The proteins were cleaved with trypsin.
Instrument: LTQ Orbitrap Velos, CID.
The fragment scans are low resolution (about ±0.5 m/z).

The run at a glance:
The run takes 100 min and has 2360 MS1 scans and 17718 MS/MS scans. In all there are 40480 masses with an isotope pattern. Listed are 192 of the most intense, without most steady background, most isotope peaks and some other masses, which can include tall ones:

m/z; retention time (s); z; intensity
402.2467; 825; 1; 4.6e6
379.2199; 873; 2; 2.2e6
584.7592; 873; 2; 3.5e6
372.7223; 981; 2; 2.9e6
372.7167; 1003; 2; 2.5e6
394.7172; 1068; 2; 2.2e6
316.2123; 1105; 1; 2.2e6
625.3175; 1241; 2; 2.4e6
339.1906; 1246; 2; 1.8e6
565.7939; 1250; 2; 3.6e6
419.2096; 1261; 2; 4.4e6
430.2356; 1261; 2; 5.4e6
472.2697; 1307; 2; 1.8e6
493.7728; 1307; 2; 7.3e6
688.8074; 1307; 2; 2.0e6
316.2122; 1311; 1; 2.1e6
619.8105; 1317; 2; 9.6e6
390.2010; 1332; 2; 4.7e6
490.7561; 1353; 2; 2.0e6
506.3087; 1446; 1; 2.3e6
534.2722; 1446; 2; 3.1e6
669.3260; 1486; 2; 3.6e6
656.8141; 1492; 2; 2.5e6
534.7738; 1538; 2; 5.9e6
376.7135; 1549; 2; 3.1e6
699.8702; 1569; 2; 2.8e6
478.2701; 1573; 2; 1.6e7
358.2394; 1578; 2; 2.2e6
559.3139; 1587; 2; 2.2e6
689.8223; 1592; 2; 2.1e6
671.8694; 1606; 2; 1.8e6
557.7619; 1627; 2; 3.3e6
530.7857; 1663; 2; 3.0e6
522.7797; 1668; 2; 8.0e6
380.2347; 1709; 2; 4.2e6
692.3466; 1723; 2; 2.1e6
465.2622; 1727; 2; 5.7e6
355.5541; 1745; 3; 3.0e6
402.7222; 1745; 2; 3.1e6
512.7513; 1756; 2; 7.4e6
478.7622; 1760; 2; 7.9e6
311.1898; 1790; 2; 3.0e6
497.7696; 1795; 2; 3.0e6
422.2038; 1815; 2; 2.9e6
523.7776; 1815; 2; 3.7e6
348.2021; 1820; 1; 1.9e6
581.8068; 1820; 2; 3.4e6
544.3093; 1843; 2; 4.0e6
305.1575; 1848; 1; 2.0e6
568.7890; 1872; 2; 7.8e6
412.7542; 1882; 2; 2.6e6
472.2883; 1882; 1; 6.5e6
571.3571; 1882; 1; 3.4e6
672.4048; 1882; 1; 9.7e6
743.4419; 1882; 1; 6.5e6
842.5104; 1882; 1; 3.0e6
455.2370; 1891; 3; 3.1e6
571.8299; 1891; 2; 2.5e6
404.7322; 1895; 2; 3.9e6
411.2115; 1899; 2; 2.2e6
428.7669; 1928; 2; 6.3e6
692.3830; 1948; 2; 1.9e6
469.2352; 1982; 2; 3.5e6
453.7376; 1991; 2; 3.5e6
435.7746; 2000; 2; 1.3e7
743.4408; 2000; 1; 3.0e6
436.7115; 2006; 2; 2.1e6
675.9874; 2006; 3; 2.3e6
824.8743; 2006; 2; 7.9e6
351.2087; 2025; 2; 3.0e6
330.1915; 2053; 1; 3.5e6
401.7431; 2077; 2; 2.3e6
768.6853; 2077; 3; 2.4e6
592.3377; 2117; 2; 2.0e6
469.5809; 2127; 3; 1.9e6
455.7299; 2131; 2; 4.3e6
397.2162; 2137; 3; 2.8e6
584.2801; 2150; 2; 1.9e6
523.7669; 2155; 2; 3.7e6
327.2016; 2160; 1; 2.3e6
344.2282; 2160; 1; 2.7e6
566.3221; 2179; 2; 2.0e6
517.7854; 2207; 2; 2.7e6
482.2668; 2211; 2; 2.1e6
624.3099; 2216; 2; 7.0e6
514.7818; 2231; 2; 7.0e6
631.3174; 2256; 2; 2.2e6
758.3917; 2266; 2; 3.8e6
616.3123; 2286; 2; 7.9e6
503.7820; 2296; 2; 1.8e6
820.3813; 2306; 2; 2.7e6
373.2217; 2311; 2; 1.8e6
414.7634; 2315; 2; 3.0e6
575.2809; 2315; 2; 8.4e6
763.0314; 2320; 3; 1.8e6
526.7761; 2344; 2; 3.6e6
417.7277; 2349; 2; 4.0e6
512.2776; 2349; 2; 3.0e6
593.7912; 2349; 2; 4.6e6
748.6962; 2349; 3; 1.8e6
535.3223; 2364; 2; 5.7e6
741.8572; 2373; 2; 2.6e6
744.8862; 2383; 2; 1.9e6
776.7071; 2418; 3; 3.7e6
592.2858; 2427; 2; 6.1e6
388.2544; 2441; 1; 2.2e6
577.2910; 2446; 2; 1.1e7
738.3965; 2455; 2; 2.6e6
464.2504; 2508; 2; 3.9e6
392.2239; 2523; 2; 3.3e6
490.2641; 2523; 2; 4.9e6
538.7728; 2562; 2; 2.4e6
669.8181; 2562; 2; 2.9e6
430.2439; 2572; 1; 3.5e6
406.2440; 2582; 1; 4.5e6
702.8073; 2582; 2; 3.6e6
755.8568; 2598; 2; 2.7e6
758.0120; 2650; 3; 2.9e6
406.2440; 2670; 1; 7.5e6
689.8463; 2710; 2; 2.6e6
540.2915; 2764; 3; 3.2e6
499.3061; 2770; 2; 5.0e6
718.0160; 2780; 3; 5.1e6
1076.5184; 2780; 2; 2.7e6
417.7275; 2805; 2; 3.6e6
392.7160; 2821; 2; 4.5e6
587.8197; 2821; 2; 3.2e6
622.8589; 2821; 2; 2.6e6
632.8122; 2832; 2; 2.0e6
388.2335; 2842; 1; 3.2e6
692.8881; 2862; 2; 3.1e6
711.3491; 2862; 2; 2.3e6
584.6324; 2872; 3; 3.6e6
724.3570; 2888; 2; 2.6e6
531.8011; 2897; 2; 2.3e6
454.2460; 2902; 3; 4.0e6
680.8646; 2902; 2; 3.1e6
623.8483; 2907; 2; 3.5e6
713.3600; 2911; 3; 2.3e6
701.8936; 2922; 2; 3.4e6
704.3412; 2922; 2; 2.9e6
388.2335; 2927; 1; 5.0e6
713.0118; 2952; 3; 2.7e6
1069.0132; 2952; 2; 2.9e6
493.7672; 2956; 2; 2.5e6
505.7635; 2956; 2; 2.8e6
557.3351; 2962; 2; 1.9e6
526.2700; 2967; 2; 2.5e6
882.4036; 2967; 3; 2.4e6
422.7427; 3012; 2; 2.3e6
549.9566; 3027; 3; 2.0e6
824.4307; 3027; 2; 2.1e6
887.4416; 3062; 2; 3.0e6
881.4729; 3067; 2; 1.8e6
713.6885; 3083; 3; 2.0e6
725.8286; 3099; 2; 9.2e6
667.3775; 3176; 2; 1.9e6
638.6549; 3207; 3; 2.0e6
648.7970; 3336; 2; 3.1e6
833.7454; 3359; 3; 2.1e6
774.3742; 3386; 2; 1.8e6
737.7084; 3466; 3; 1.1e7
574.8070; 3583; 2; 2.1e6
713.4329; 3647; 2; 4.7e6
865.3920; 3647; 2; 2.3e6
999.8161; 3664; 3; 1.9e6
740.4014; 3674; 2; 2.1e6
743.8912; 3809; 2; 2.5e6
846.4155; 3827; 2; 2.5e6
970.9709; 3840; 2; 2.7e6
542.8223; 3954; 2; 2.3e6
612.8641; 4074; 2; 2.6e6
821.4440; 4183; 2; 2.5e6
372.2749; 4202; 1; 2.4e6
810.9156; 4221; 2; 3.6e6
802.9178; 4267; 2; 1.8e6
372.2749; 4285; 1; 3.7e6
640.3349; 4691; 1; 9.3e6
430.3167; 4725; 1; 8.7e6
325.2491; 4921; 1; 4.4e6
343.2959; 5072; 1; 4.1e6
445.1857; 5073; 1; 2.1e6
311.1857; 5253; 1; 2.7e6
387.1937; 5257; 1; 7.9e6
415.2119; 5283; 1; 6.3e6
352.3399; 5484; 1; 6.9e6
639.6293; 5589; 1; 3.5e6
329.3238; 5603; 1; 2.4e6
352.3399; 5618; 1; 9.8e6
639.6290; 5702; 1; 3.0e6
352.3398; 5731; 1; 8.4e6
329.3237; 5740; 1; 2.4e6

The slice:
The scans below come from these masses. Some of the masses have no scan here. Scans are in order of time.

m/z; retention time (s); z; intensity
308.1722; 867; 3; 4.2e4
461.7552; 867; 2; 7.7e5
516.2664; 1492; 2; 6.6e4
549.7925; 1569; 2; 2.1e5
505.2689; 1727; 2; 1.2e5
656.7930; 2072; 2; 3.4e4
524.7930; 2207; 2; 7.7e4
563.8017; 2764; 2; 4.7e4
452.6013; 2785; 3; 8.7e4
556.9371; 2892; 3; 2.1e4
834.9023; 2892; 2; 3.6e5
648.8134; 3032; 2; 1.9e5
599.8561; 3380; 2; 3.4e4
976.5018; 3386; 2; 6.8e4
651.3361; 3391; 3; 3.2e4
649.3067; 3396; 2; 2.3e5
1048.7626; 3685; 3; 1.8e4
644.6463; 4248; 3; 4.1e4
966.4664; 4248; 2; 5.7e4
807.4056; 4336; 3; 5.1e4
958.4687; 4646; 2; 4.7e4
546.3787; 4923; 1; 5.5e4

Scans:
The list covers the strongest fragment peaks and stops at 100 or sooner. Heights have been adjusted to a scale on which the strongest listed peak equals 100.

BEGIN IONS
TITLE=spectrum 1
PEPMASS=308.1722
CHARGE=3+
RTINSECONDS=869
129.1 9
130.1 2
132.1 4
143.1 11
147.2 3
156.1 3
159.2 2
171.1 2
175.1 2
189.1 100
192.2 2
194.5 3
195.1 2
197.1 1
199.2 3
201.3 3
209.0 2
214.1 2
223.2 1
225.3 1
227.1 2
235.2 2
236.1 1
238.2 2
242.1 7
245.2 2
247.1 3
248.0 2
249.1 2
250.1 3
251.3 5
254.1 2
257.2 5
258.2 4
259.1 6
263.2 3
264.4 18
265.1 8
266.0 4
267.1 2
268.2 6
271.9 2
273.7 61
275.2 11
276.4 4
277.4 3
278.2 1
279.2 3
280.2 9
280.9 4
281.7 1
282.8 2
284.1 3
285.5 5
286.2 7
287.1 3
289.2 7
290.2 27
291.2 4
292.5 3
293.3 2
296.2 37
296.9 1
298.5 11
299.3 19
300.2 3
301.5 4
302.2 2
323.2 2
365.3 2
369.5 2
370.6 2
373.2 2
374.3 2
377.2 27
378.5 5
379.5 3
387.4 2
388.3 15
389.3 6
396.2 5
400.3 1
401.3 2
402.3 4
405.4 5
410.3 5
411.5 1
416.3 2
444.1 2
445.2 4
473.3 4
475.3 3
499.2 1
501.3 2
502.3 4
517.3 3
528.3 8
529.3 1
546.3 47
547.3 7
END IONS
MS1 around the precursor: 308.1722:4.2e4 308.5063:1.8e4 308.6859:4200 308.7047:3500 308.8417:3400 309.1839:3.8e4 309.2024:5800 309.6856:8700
Fragment annotation: 147.2 [y1], 275.2 [y2], 546.3 [y5], 273.7 [y5++], 388.3 [y7++], 377.2 [b3], 129.1 [y1-H2O], 528.3 [y5-H2O], 189.1 [b3++ or y3++], 529.3 [y5-H2O M+1]
Leading candidate: M[Oxidation]TQGITKK [90%]

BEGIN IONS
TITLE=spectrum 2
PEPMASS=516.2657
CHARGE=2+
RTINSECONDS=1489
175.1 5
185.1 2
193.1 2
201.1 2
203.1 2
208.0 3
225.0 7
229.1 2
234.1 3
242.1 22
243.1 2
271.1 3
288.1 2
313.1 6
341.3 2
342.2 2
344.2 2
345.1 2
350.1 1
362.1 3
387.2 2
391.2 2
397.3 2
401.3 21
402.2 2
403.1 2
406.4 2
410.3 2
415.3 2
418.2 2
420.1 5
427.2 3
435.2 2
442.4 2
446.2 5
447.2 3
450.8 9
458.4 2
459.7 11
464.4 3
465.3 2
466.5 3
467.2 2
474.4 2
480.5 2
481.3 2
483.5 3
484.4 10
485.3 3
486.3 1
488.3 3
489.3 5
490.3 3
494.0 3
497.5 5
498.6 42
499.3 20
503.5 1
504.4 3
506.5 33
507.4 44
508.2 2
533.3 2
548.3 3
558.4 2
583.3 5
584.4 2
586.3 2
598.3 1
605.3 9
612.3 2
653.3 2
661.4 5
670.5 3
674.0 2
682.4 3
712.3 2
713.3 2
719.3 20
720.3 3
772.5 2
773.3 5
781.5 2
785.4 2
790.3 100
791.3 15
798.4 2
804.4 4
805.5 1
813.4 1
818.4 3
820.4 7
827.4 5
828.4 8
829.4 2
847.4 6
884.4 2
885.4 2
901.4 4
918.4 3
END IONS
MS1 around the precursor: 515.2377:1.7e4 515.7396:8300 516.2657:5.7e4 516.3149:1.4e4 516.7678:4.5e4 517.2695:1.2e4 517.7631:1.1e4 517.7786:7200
Fragment annotation: 234.1 [y2], 362.1 [y3], 548.3 [y4], 605.3 [y5], 719.3 [y6], 790.3 [y7], 918.4 [y8], 459.7 [y8++], 242.1 [b2], 313.1 [b3], 427.2 [b4], 484.4 [b5], 798.4 [b7], 345.1 [y3-NH3], 773.3 [y7-NH3], 901.4 [y8-NH3], 450.8 [y8-H2O++], 225.0 [b2-NH3], 467.2 [b5-NH3], 653.3 [b6-NH3], 507.4 [p-H2O++], 485.3 [b5 M+1], 720.3 [y6 M+1], 791.3 [y7 M+1]
Leading candidate: LQANGWQSK [99%]

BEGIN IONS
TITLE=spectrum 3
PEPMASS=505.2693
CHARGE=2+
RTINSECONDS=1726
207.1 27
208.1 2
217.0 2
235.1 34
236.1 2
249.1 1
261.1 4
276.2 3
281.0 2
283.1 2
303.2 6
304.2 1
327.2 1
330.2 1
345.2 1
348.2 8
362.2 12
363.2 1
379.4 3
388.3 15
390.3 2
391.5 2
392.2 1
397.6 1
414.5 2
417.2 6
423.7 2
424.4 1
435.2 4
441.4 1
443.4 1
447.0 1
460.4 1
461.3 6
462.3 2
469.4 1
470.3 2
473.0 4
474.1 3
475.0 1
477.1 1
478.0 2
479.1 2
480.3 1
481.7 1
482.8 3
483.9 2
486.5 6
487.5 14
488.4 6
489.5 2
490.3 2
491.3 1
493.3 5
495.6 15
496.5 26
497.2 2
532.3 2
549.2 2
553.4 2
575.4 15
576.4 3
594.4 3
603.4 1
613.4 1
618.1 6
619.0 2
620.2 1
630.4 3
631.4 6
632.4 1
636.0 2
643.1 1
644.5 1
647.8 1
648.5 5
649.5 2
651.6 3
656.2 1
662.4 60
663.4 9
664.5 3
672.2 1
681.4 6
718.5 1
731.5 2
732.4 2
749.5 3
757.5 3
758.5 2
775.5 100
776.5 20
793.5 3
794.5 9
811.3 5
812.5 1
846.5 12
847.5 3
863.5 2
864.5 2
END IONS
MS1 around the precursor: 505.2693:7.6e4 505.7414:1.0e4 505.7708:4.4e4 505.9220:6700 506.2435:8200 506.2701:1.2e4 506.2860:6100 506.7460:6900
Fragment annotation: 261.1 [y2], 362.2 [y3], 461.3 [y4], 575.4 [y5], 662.4 [y6], 775.5 [y7], 388.3 [y7++], 846.5 [y8], 235.1 [b2], 348.2 [b3], 435.2 [b4], 549.2 [b5], 648.5 [b6], 749.5 [b7], 863.5 [b8], 757.5 [y7-H2O], 217.0 [b2-H2O], 417.2 [b4-H2O], 630.4 [b6-H2O], 631.4 [b6-NH3], 732.4 [b7-NH3], 207.1 [a2], 496.5 [p-H2O++], 363.2 [y3 M+1], 462.3 [y4 M+1], 576.4 [y5 M+1], 632.4 [b6-NH3 M+1], 649.5 [b6 M+1], 663.4 [y6 M+1], 776.5 [y7 M+1], 847.5 [y8 M+1]
Leading candidate: YALSNVTNK [99%]

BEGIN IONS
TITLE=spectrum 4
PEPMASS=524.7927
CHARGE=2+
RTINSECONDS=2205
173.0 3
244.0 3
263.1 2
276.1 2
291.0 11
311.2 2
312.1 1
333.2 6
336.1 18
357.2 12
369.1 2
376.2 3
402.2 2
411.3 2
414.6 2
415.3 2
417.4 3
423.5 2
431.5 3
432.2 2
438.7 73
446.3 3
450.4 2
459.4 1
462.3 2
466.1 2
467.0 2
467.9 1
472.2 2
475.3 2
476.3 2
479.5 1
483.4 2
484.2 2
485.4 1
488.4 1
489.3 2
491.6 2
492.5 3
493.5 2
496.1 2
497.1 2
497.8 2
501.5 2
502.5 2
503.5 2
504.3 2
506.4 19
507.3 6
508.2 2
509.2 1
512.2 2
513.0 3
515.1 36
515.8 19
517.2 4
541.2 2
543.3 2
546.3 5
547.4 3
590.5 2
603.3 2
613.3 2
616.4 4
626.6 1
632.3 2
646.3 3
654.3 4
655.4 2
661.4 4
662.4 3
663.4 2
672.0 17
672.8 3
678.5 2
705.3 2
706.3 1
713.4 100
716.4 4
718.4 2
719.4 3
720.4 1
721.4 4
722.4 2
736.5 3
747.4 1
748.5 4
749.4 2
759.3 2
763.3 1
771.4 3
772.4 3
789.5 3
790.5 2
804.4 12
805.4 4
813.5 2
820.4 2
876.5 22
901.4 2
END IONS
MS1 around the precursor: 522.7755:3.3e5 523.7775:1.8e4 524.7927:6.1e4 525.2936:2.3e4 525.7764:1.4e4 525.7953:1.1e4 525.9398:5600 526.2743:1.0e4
Fragment annotation: 333.2 [y3], 446.3 [y4], 517.2 [y5], 616.4 [y6], 713.4 [y7], 357.2 [y7++], 876.5 [y8], 438.7 [y8++], 173.0 [b2], 336.1 [b3], 603.3 [b6], 716.4 [b7], 515.8 [p-H2O++]
Leading candidate: TAYPVALGTR [99%]

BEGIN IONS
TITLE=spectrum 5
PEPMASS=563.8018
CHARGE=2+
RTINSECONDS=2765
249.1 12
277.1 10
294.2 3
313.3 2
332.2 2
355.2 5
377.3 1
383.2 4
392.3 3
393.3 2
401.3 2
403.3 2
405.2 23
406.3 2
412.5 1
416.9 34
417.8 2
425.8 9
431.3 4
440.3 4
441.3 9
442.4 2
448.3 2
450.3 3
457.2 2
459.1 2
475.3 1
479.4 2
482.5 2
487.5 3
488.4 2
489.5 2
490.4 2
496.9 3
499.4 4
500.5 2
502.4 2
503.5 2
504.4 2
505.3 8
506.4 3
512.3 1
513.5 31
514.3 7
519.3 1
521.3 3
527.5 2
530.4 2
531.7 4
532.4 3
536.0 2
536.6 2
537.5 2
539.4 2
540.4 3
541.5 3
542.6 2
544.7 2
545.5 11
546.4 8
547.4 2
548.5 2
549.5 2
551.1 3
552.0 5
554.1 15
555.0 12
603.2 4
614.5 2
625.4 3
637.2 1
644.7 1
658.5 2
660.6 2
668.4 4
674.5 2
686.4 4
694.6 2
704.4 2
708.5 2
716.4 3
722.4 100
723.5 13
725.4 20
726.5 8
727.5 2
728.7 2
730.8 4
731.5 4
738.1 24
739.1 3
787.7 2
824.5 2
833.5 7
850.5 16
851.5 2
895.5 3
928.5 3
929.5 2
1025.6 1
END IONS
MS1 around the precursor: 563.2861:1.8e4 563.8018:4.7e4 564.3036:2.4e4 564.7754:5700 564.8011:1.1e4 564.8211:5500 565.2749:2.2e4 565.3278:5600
Fragment annotation: 294.2 [y2], 441.3 [y3], 625.4 [y5], 722.4 [y6], 850.5 [y7], 425.8 [y7++], 277.1 [b2], 405.2 [b3], 686.4 [b6], 668.4 [b6-H2O], 249.1 [a2], 406.3 [b3 M+1], 442.4 [y3 M+1], 723.5 [y6 M+1], 851.5 [y7 M+1]
Leading candidate: YLQPAIM[Oxidation]FK [99%]

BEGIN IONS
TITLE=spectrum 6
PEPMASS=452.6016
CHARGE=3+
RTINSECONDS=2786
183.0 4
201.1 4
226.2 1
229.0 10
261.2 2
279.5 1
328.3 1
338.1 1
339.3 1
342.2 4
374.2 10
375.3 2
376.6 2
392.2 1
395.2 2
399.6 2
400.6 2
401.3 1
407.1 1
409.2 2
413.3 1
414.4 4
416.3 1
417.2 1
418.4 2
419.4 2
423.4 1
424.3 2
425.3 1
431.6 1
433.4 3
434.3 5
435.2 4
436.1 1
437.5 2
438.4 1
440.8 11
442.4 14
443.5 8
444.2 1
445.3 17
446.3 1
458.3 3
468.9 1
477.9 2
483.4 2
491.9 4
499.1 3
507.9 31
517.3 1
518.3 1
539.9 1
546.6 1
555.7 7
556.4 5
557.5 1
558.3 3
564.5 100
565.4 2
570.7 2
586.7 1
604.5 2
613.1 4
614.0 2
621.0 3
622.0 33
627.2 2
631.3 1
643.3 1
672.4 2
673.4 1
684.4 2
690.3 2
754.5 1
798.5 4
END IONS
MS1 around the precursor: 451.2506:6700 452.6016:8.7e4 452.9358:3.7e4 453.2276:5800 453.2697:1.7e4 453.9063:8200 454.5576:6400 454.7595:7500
Fragment annotation: 261.2 [y2], 374.2 [y3], 445.3 [y4], 558.3 [y5], 458.3 [y8++], 507.9 [y9++], 564.5 [y10++], 622.0 [y11++], 229.0 [b2], 342.2 [b3], 556.4 [b5], 798.5 [b7], 491.9 [b9++], 201.1 [a2], 375.3 [y3 M+1], 446.3 [y4 M+1], 557.5 [b5 M+1]
Leading candidate: LDLVDKNLAINK [99%]

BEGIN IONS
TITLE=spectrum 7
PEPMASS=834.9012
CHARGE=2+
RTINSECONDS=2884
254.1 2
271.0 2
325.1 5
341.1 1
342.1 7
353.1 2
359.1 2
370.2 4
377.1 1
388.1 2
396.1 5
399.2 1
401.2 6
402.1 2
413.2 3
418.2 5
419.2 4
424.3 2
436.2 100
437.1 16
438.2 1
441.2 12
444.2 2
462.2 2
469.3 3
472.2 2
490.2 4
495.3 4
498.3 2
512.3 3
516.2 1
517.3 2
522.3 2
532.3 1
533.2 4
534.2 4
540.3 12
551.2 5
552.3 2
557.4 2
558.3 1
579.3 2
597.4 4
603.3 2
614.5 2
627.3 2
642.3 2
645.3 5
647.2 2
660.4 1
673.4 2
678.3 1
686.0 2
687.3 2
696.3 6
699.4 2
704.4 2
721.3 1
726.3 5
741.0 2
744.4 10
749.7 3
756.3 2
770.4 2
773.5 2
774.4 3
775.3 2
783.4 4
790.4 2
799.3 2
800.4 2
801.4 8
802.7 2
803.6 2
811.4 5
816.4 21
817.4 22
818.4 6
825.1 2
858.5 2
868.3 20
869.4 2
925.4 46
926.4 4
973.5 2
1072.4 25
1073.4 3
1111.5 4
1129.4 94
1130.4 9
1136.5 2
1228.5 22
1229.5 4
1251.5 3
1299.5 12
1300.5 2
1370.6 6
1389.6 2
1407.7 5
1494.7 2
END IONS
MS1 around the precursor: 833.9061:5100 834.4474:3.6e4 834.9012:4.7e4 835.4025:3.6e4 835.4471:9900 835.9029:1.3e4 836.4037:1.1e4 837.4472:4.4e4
Fragment annotation: 418.2 [y4], 533.2 [y5], 696.3 [y6], 811.4 [y7], 868.3 [y8], 925.4 [y9], 1072.4 [y10], 1129.4 [y11], 1228.5 [y12], 1299.5 [y13], 1370.6 [y14], 686.0 [y14++], 370.2 [b5], 441.2 [b6], 540.3 [b7], 597.4 [b8], 744.4 [b9], 801.4 [b10], 973.5 [b12], 1136.5 [b13], 1251.5 [b14], 1407.7 [b16], 1494.7 [b17], 401.2 [y4-NH3], 1111.5 [y11-H2O], 579.3 [b8-H2O], 726.3 [b9-H2O], 783.4 [b10-H2O], 271.0 [a4], 342.1 [a5], 413.2 [a6], 512.3 [a7], 402.1 [y4-NH3 M+1], 869.4 [y8 M+1], 926.4 [y9 M+1], 1073.4 [y10 M+1], 1130.4 [y11 M+1], 1229.5 [y12 M+1], 1300.5 [y13 M+1]
Leading candidate: VAGAAAVGFGGDYDGVSR [99%]

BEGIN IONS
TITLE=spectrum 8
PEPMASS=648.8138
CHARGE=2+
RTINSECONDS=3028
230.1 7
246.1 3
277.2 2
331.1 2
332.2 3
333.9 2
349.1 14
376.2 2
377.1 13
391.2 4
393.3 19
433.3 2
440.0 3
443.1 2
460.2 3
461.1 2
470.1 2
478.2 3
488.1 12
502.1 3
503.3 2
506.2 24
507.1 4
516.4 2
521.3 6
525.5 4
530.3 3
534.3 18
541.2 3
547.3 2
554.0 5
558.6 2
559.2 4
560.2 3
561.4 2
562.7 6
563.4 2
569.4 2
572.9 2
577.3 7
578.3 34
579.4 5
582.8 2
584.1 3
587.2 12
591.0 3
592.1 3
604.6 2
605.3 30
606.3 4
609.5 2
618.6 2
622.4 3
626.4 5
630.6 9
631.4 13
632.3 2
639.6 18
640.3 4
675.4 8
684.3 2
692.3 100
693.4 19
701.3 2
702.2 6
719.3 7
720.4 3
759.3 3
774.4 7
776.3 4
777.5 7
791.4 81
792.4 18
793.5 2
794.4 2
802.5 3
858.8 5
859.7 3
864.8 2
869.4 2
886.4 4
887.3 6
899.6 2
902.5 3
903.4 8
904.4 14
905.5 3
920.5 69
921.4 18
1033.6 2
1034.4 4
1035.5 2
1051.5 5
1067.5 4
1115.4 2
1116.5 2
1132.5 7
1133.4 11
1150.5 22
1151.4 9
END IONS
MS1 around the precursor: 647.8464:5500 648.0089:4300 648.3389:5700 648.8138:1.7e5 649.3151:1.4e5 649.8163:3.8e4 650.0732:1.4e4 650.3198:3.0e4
Fragment annotation: 246.1 [y2], 393.3 [y3], 521.3 [y4], 578.3 [y5], 692.3 [y6], 791.4 [y7], 920.5 [y8], 1067.5 [y9], 534.3 [y9++], 230.1 [b3], 377.1 [b4], 506.2 [b5], 605.3 [b6], 719.3 [b7], 776.3 [b8], 904.4 [b9], 1051.5 [b10], 1150.5 [b11], 376.2 [y3-NH3], 774.4 [y7-NH3], 902.5 [y8-H2O], 903.4 [y8-NH3], 488.1 [b5-H2O], 587.2 [b6-H2O], 701.3 [b7-H2O], 702.2 [b7-NH3], 759.3 [b8-NH3], 887.3 [b9-NH3], 1034.4 [b10-NH3], 1132.5 [b11-H2O], 1133.4 [b11-NH3], 349.1 [a4], 478.2 [a5], 577.3 [a6], 639.6 [p-H2O++], 507.1 [b5 M+1], 579.4 [y5 M+1], 606.3 [b6 M+1], 693.4 [y6 M+1], 720.4 [b7 M+1], 792.4 [y7 M+1], 905.5 [b9 M+1], 921.4 [y8 M+1], 1035.5 [b10-NH3 M+1], 1151.4 [b11 M+1]
Leading candidate: DGGFEVNGQFVK [99%]

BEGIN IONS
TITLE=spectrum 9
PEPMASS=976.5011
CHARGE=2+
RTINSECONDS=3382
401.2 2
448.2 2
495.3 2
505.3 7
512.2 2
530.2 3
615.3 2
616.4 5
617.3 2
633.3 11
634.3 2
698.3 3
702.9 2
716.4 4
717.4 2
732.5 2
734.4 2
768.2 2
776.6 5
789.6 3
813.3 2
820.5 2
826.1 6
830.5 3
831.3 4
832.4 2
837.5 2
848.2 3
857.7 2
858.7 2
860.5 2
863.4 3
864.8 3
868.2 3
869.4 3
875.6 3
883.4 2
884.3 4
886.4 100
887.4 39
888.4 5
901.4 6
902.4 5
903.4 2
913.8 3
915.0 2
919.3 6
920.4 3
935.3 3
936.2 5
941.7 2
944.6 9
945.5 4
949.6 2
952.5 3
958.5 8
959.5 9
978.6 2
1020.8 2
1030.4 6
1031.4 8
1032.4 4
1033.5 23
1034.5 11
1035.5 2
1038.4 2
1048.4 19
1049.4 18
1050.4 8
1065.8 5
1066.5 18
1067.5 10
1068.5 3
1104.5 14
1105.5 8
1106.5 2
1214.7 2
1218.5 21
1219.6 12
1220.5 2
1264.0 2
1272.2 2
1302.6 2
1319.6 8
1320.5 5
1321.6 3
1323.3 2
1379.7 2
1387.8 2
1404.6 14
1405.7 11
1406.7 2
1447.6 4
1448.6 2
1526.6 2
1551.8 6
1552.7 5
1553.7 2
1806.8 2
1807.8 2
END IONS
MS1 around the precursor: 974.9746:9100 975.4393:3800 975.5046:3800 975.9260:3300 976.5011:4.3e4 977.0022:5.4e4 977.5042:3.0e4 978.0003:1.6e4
Fragment annotation: 448.2 [y4], 505.3 [y5], 633.3 [y6], 732.5 [y7], 886.4 [y9], 1033.5 [y10], 1104.5 [y11], 1218.5 [y12], 1404.6 [y13], 1551.8 [y14], 848.2 [b7], 919.3 [b8], 1066.5 [b9], 1220.5 [b11], 1319.6 [b12], 1447.6 [b13], 615.3 [y6-H2O], 616.4 [y6-NH3], 869.4 [y9-NH3], 530.2 [b5-H2O], 716.4 [b6-H2O], 830.5 [b7-H2O], 831.3 [b7-NH3], 901.4 [b8-H2O], 1048.4 [b9-H2O], 1302.6 [b12-NH3], 617.3 [y6-NH3 M+1], 634.3 [y6 M+1], 717.4 [b6-H2O M+1], 832.4 [b7-NH3 M+1], 887.4 [y9 M+1], 920.4 [b8 M+1], 1034.5 [y10 M+1], 1067.5 [b9 M+1], 1105.5 [y11 M+1], 1219.6 [y12 M+1], 1320.5 [b12 M+1], 1405.7 [y13 M+1], 1448.6 [b13 M+1], 1552.7 [y14 M+1]
Leading candidate: TTVVFWNAM[Oxidation]PGVQGSTLK [99%]

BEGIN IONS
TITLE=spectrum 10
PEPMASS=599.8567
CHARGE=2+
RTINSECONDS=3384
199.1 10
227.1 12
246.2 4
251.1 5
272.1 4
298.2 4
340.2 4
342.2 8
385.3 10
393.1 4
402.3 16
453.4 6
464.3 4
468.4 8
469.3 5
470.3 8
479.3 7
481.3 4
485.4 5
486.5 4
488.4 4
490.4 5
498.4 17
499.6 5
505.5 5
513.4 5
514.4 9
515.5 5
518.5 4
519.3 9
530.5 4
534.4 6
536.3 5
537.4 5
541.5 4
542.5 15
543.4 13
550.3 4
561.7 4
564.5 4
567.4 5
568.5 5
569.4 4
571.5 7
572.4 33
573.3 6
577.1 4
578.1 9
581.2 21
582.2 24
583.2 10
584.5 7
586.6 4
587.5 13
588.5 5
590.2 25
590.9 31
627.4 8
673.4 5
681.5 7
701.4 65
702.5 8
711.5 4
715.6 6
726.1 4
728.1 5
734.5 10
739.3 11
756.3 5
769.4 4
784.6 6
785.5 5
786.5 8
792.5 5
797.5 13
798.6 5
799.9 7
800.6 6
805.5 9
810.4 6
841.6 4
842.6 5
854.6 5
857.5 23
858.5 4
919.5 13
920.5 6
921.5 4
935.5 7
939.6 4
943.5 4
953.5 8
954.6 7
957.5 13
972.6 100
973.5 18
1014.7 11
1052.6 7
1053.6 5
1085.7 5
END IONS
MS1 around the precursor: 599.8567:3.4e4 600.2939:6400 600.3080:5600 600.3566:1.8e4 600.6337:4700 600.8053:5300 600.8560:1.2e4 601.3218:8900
Fragment annotation: 246.2 [y2], 402.3 [y4], 572.4 [y6], 701.4 [y7], 800.6 [y8], 857.5 [y9], 972.6 [y10], 1085.7 [y11], 227.1 [b2], 342.2 [b3], 627.4 [b6], 797.5 [b8], 854.6 [b9], 953.5 [b10], 1052.6 [b11], 385.3 [y4-NH3], 935.5 [b10-H2O], 199.1 [a2], 470.3 [a5], 498.4 [b5 or y5-NH3], 590.9 [p-H2O++], 573.3 [y6 M+1], 702.5 [y7 M+1], 798.6 [b8 M+1], 858.5 [y9 M+1], 973.5 [y10 M+1], 1053.6 [b11 M+1]
Leading candidate: ILDGVEGIGVVK [99%]

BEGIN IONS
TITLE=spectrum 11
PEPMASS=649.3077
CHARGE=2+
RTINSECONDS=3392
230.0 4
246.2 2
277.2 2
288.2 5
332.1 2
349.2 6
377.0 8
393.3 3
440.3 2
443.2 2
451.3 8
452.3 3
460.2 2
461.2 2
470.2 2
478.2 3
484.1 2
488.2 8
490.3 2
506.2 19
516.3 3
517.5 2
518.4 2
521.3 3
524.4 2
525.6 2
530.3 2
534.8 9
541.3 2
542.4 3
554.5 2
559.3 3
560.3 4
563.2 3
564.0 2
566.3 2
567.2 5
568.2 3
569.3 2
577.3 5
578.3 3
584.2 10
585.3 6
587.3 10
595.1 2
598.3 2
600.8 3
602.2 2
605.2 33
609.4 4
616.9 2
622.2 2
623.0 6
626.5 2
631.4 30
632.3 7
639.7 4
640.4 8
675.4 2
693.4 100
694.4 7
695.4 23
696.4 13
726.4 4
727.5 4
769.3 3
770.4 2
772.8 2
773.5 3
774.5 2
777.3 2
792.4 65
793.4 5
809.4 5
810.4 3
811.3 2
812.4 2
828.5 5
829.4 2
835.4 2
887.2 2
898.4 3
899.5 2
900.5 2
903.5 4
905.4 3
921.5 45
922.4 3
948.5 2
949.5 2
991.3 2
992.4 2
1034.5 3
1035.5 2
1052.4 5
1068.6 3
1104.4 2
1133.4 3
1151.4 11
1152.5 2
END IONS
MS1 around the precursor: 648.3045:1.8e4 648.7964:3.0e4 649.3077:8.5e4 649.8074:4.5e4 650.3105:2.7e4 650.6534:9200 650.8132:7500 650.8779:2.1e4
Relative to scan 8, the neutral mass is about 0.99 Da heavier. Recurring here: scan 8's b3, b4, b5, b6, y2, y3, y4 and y5.
Fragment annotation: 246.2 [y2], 393.3 [y3], 521.3 [y4], 578.3 [y5], 693.4 [y6], 792.4 [y7], 921.5 [y8], 1068.6 [y9], 534.8 [y9++], 230.0 [b3], 377.0 [b4], 506.2 [b5], 605.2 [b6], 777.3 [b8], 905.4 [b9], 1052.4 [b10], 1151.4 [b11], 560.3 [y5-H2O], 903.5 [y8-H2O], 488.2 [b5-H2O], 587.3 [b6-H2O], 1133.4 [b11-H2O], 478.2 [a5], 577.3 [a6], 640.4 [p-H2O++], 694.4 [y6 M+1], 793.4 [y7 M+1], 922.4 [y8 M+1], 1152.5 [b11 M+1]
Leading candidate: DGGFEVN[Deamidated]GQFVK [99%]

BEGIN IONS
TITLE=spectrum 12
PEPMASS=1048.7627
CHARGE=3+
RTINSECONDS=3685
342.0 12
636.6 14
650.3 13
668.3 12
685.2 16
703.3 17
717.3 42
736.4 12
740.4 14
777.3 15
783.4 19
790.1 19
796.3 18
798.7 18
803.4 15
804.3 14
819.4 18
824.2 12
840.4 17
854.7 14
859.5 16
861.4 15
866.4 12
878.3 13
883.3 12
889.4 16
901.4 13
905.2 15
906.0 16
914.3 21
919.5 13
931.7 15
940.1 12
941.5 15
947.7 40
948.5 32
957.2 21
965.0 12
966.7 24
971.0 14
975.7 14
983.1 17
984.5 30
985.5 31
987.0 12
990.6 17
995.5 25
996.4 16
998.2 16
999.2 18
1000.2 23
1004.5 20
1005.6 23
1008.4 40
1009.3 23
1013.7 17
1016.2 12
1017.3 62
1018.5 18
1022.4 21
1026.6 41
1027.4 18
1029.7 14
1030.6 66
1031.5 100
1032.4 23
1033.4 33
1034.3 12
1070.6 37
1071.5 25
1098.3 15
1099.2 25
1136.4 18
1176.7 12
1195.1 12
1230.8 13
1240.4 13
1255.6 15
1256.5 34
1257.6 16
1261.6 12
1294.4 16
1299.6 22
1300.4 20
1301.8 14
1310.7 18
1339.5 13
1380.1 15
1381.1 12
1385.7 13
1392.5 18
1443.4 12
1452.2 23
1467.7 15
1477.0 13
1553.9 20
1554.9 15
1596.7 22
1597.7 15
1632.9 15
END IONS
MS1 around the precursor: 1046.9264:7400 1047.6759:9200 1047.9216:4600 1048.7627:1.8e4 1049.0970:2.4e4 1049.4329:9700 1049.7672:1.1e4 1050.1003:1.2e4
Fragment annotation: none made
Leading candidate: unknown

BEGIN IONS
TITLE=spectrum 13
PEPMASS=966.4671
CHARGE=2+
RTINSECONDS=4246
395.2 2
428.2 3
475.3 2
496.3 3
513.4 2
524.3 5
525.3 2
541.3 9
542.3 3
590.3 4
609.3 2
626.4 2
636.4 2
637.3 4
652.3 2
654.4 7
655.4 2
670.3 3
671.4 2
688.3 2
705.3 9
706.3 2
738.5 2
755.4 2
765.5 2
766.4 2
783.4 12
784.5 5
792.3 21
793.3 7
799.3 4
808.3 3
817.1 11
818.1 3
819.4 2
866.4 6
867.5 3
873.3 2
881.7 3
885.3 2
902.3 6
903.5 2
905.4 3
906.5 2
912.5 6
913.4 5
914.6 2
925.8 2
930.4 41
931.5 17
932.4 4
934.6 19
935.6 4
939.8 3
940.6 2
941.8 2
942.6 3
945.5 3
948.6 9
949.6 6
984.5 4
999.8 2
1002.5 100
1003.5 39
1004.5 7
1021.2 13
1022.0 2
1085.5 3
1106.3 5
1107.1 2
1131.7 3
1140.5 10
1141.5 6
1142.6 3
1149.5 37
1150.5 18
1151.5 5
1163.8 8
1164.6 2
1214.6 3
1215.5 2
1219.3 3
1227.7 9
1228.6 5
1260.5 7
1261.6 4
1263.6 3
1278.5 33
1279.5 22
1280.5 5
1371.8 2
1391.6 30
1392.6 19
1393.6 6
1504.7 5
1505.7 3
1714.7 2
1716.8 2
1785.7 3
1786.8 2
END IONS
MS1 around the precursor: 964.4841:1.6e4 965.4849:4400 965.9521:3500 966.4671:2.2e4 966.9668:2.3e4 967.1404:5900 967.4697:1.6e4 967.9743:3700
Fragment annotation: 475.3 [y4], 590.3 [y5], 705.3 [y6], 792.3 [y7], 905.4 [y8], 1002.5 [y9], 1149.5 [y10], 1278.5 [y11], 1391.6 [y12], 1504.7 [y13], 817.1 [y14++], 428.2 [b4], 541.3 [b5], 654.4 [b6], 783.4 [b7], 930.4 [b8], 1140.5 [b10], 1227.7 [b11], 1714.7 [b15], 688.3 [y6-NH3], 984.5 [y9-H2O], 1260.5 [y11-H2O], 524.3 [b5-NH3], 636.4 [b6-H2O], 637.3 [b6-NH3], 765.5 [b7-H2O], 766.4 [b7-NH3], 912.5 [b8-H2O], 513.4 [a5], 626.4 [a6], 755.4 [a7], 525.3 [b5-NH3 M+1], 542.3 [b5 M+1], 655.4 [b6 M+1], 706.3 [y6 M+1], 784.5 [b7 M+1], 793.3 [y7 M+1], 906.5 [y8 M+1], 931.5 [b8 M+1], 1003.5 [y9 M+1], 1141.5 [b10 M+1], 1150.5 [y10 M+1], 1228.6 [b11 M+1], 1279.5 [y11 M+1], 1392.6 [y12 M+1], 1505.7 [y13 M+1]
Leading candidate: GLEQIIEM[Oxidation]PLSDDEQAK [99%]

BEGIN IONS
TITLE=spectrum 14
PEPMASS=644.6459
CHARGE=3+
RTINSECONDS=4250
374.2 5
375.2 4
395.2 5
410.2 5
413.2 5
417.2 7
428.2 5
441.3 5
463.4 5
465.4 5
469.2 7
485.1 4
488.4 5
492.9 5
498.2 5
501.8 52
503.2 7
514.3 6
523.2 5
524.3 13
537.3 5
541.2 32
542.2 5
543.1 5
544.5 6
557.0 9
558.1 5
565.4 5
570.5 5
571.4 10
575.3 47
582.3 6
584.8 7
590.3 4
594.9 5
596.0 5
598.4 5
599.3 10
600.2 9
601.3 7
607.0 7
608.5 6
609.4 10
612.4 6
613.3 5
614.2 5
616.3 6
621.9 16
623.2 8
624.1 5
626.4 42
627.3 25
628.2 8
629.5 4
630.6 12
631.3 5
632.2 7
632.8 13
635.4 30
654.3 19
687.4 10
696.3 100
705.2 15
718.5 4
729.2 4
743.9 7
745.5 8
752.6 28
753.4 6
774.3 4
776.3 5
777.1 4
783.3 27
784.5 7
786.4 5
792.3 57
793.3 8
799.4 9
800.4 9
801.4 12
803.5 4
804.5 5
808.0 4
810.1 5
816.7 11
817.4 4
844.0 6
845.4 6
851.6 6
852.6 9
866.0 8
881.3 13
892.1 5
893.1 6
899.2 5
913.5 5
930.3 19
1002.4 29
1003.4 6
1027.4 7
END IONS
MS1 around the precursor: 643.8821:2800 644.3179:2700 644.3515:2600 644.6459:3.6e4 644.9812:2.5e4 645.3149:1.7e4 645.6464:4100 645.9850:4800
The same neutral mass as scan 13, in a different charge state and at about the same time. Recurring here: scan 13's b6, b7, b8, y5, y6, y7, y9 and y14++.
Fragment annotation: 590.3 [y5], 705.2 [y6], 792.3 [y7], 1002.4 [y9], 501.8 [y9++], 575.3 [y10++], 696.3 [y12++], 752.6 [y13++], 816.7 [y14++], 881.3 [y15++], 541.2 [b5], 654.3 [b6], 783.3 [b7], 930.3 [b8], 1027.4 [b9], 630.6 [y11-H2O++], 687.4 [y12-H2O++], 524.3 [b5-NH3], 542.2 [b5 M+1], 793.3 [y7 M+1], 1003.4 [y9 M+1]
Leading candidate: GLEQIIEM[Oxidation]PLSDDEQAK [99%]

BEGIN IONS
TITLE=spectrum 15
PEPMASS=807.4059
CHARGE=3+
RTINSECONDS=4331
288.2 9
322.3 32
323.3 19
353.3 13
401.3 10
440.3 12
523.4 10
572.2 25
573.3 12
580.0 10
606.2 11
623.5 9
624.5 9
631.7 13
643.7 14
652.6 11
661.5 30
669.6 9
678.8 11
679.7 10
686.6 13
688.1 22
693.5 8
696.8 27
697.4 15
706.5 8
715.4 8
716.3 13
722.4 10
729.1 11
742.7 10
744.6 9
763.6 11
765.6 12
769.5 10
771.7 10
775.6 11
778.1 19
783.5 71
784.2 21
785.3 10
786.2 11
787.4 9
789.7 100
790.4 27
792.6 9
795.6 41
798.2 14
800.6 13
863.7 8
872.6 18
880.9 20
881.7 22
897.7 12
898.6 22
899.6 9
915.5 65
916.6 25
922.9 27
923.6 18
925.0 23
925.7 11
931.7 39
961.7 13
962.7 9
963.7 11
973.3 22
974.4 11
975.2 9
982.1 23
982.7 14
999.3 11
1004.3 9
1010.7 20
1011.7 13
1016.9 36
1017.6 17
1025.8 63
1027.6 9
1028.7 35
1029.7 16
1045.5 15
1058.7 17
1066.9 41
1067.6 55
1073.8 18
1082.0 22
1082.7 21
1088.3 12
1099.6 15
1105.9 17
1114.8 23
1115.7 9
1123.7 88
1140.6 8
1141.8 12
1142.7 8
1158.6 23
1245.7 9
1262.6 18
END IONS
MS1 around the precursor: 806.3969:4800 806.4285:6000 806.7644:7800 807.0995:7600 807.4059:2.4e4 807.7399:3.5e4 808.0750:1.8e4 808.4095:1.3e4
Fragment annotation: none made
Leading candidate: unknown

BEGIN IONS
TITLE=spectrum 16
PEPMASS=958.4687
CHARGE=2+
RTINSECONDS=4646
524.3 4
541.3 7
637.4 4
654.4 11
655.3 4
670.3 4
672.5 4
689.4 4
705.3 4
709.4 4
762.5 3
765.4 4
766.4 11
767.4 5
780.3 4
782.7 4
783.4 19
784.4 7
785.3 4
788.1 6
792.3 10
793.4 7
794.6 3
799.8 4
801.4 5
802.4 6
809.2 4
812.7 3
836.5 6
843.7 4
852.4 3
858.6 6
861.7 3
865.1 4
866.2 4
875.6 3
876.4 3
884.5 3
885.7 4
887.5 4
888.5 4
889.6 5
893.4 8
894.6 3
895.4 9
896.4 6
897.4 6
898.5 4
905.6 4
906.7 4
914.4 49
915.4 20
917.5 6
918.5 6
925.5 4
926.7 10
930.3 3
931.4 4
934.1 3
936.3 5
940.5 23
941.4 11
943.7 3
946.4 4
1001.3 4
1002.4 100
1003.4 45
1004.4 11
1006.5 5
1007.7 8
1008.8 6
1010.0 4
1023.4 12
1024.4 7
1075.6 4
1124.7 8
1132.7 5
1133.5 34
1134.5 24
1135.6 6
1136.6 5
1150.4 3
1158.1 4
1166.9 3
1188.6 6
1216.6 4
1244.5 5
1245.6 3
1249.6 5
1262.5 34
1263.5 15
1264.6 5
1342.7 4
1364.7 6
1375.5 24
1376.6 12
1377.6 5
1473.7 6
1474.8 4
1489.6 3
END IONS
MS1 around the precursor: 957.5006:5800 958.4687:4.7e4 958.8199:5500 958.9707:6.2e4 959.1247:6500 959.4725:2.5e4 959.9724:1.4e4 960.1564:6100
Compared with scan 14, this peptide measures about 15.99 Da lighter. The peaks in common include scan 14's b5, b6, b7, y6, y7 and y9. Moved by the same mass: scan 14's b8 to 914.4.
Fragment annotation: 705.3 [y6], 792.3 [y7], 1002.4 [y9], 1133.5 [y10], 1262.5 [y11], 1375.5 [y12], 541.3 [b5], 654.4 [b6], 783.4 [b7], 914.4 [b8], 1124.7 [b10], 1244.5 [y11-H2O], 524.3 [b5-NH3], 637.4 [b6-NH3], 765.4 [b7-H2O], 766.4 [b7-NH3], 897.4 [b8-NH3], 655.3 [b6 M+1], 767.4 [b7-NH3 M+1], 784.4 [b7 M+1], 793.4 [y7 M+1], 898.5 [b8-NH3 M+1], 915.4 [b8 M+1], 1003.4 [y9 M+1], 1134.5 [y10 M+1], 1263.5 [y11 M+1], 1376.6 [y12 M+1]
Leading candidate: GLEQIIEMPLSDDEQAK [99%]

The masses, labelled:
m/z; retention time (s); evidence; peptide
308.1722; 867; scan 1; M[Oxidation]TQGITKK
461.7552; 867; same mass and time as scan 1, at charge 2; M[Oxidation]TQGITKK
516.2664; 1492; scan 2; LQANGWQSK
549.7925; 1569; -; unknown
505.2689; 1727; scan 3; YALSNVTNK
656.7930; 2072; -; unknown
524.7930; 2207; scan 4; TAYPVALGTR
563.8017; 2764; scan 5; YLQPAIM[Oxidation]FK
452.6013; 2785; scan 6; LDLVDKNLAINK
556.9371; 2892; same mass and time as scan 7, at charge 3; VAGAAAVGFGGDYDGVSR
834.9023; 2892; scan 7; VAGAAAVGFGGDYDGVSR
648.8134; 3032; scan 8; DGGFEVNGQFVK
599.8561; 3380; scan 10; ILDGVEGIGVVK
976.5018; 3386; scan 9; TTVVFWNAM[Oxidation]PGVQGSTLK
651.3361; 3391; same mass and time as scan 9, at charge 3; TTVVFWNAM[Oxidation]PGVQGSTLK
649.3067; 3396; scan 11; DGGFEVN[Deamidated]GQFVK
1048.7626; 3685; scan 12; unknown
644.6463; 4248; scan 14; GLEQIIEM[Oxidation]PLSDDEQAK
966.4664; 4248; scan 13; GLEQIIEM[Oxidation]PLSDDEQAK
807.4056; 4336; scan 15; unknown
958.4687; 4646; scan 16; GLEQIIEMPLSDDEQAK
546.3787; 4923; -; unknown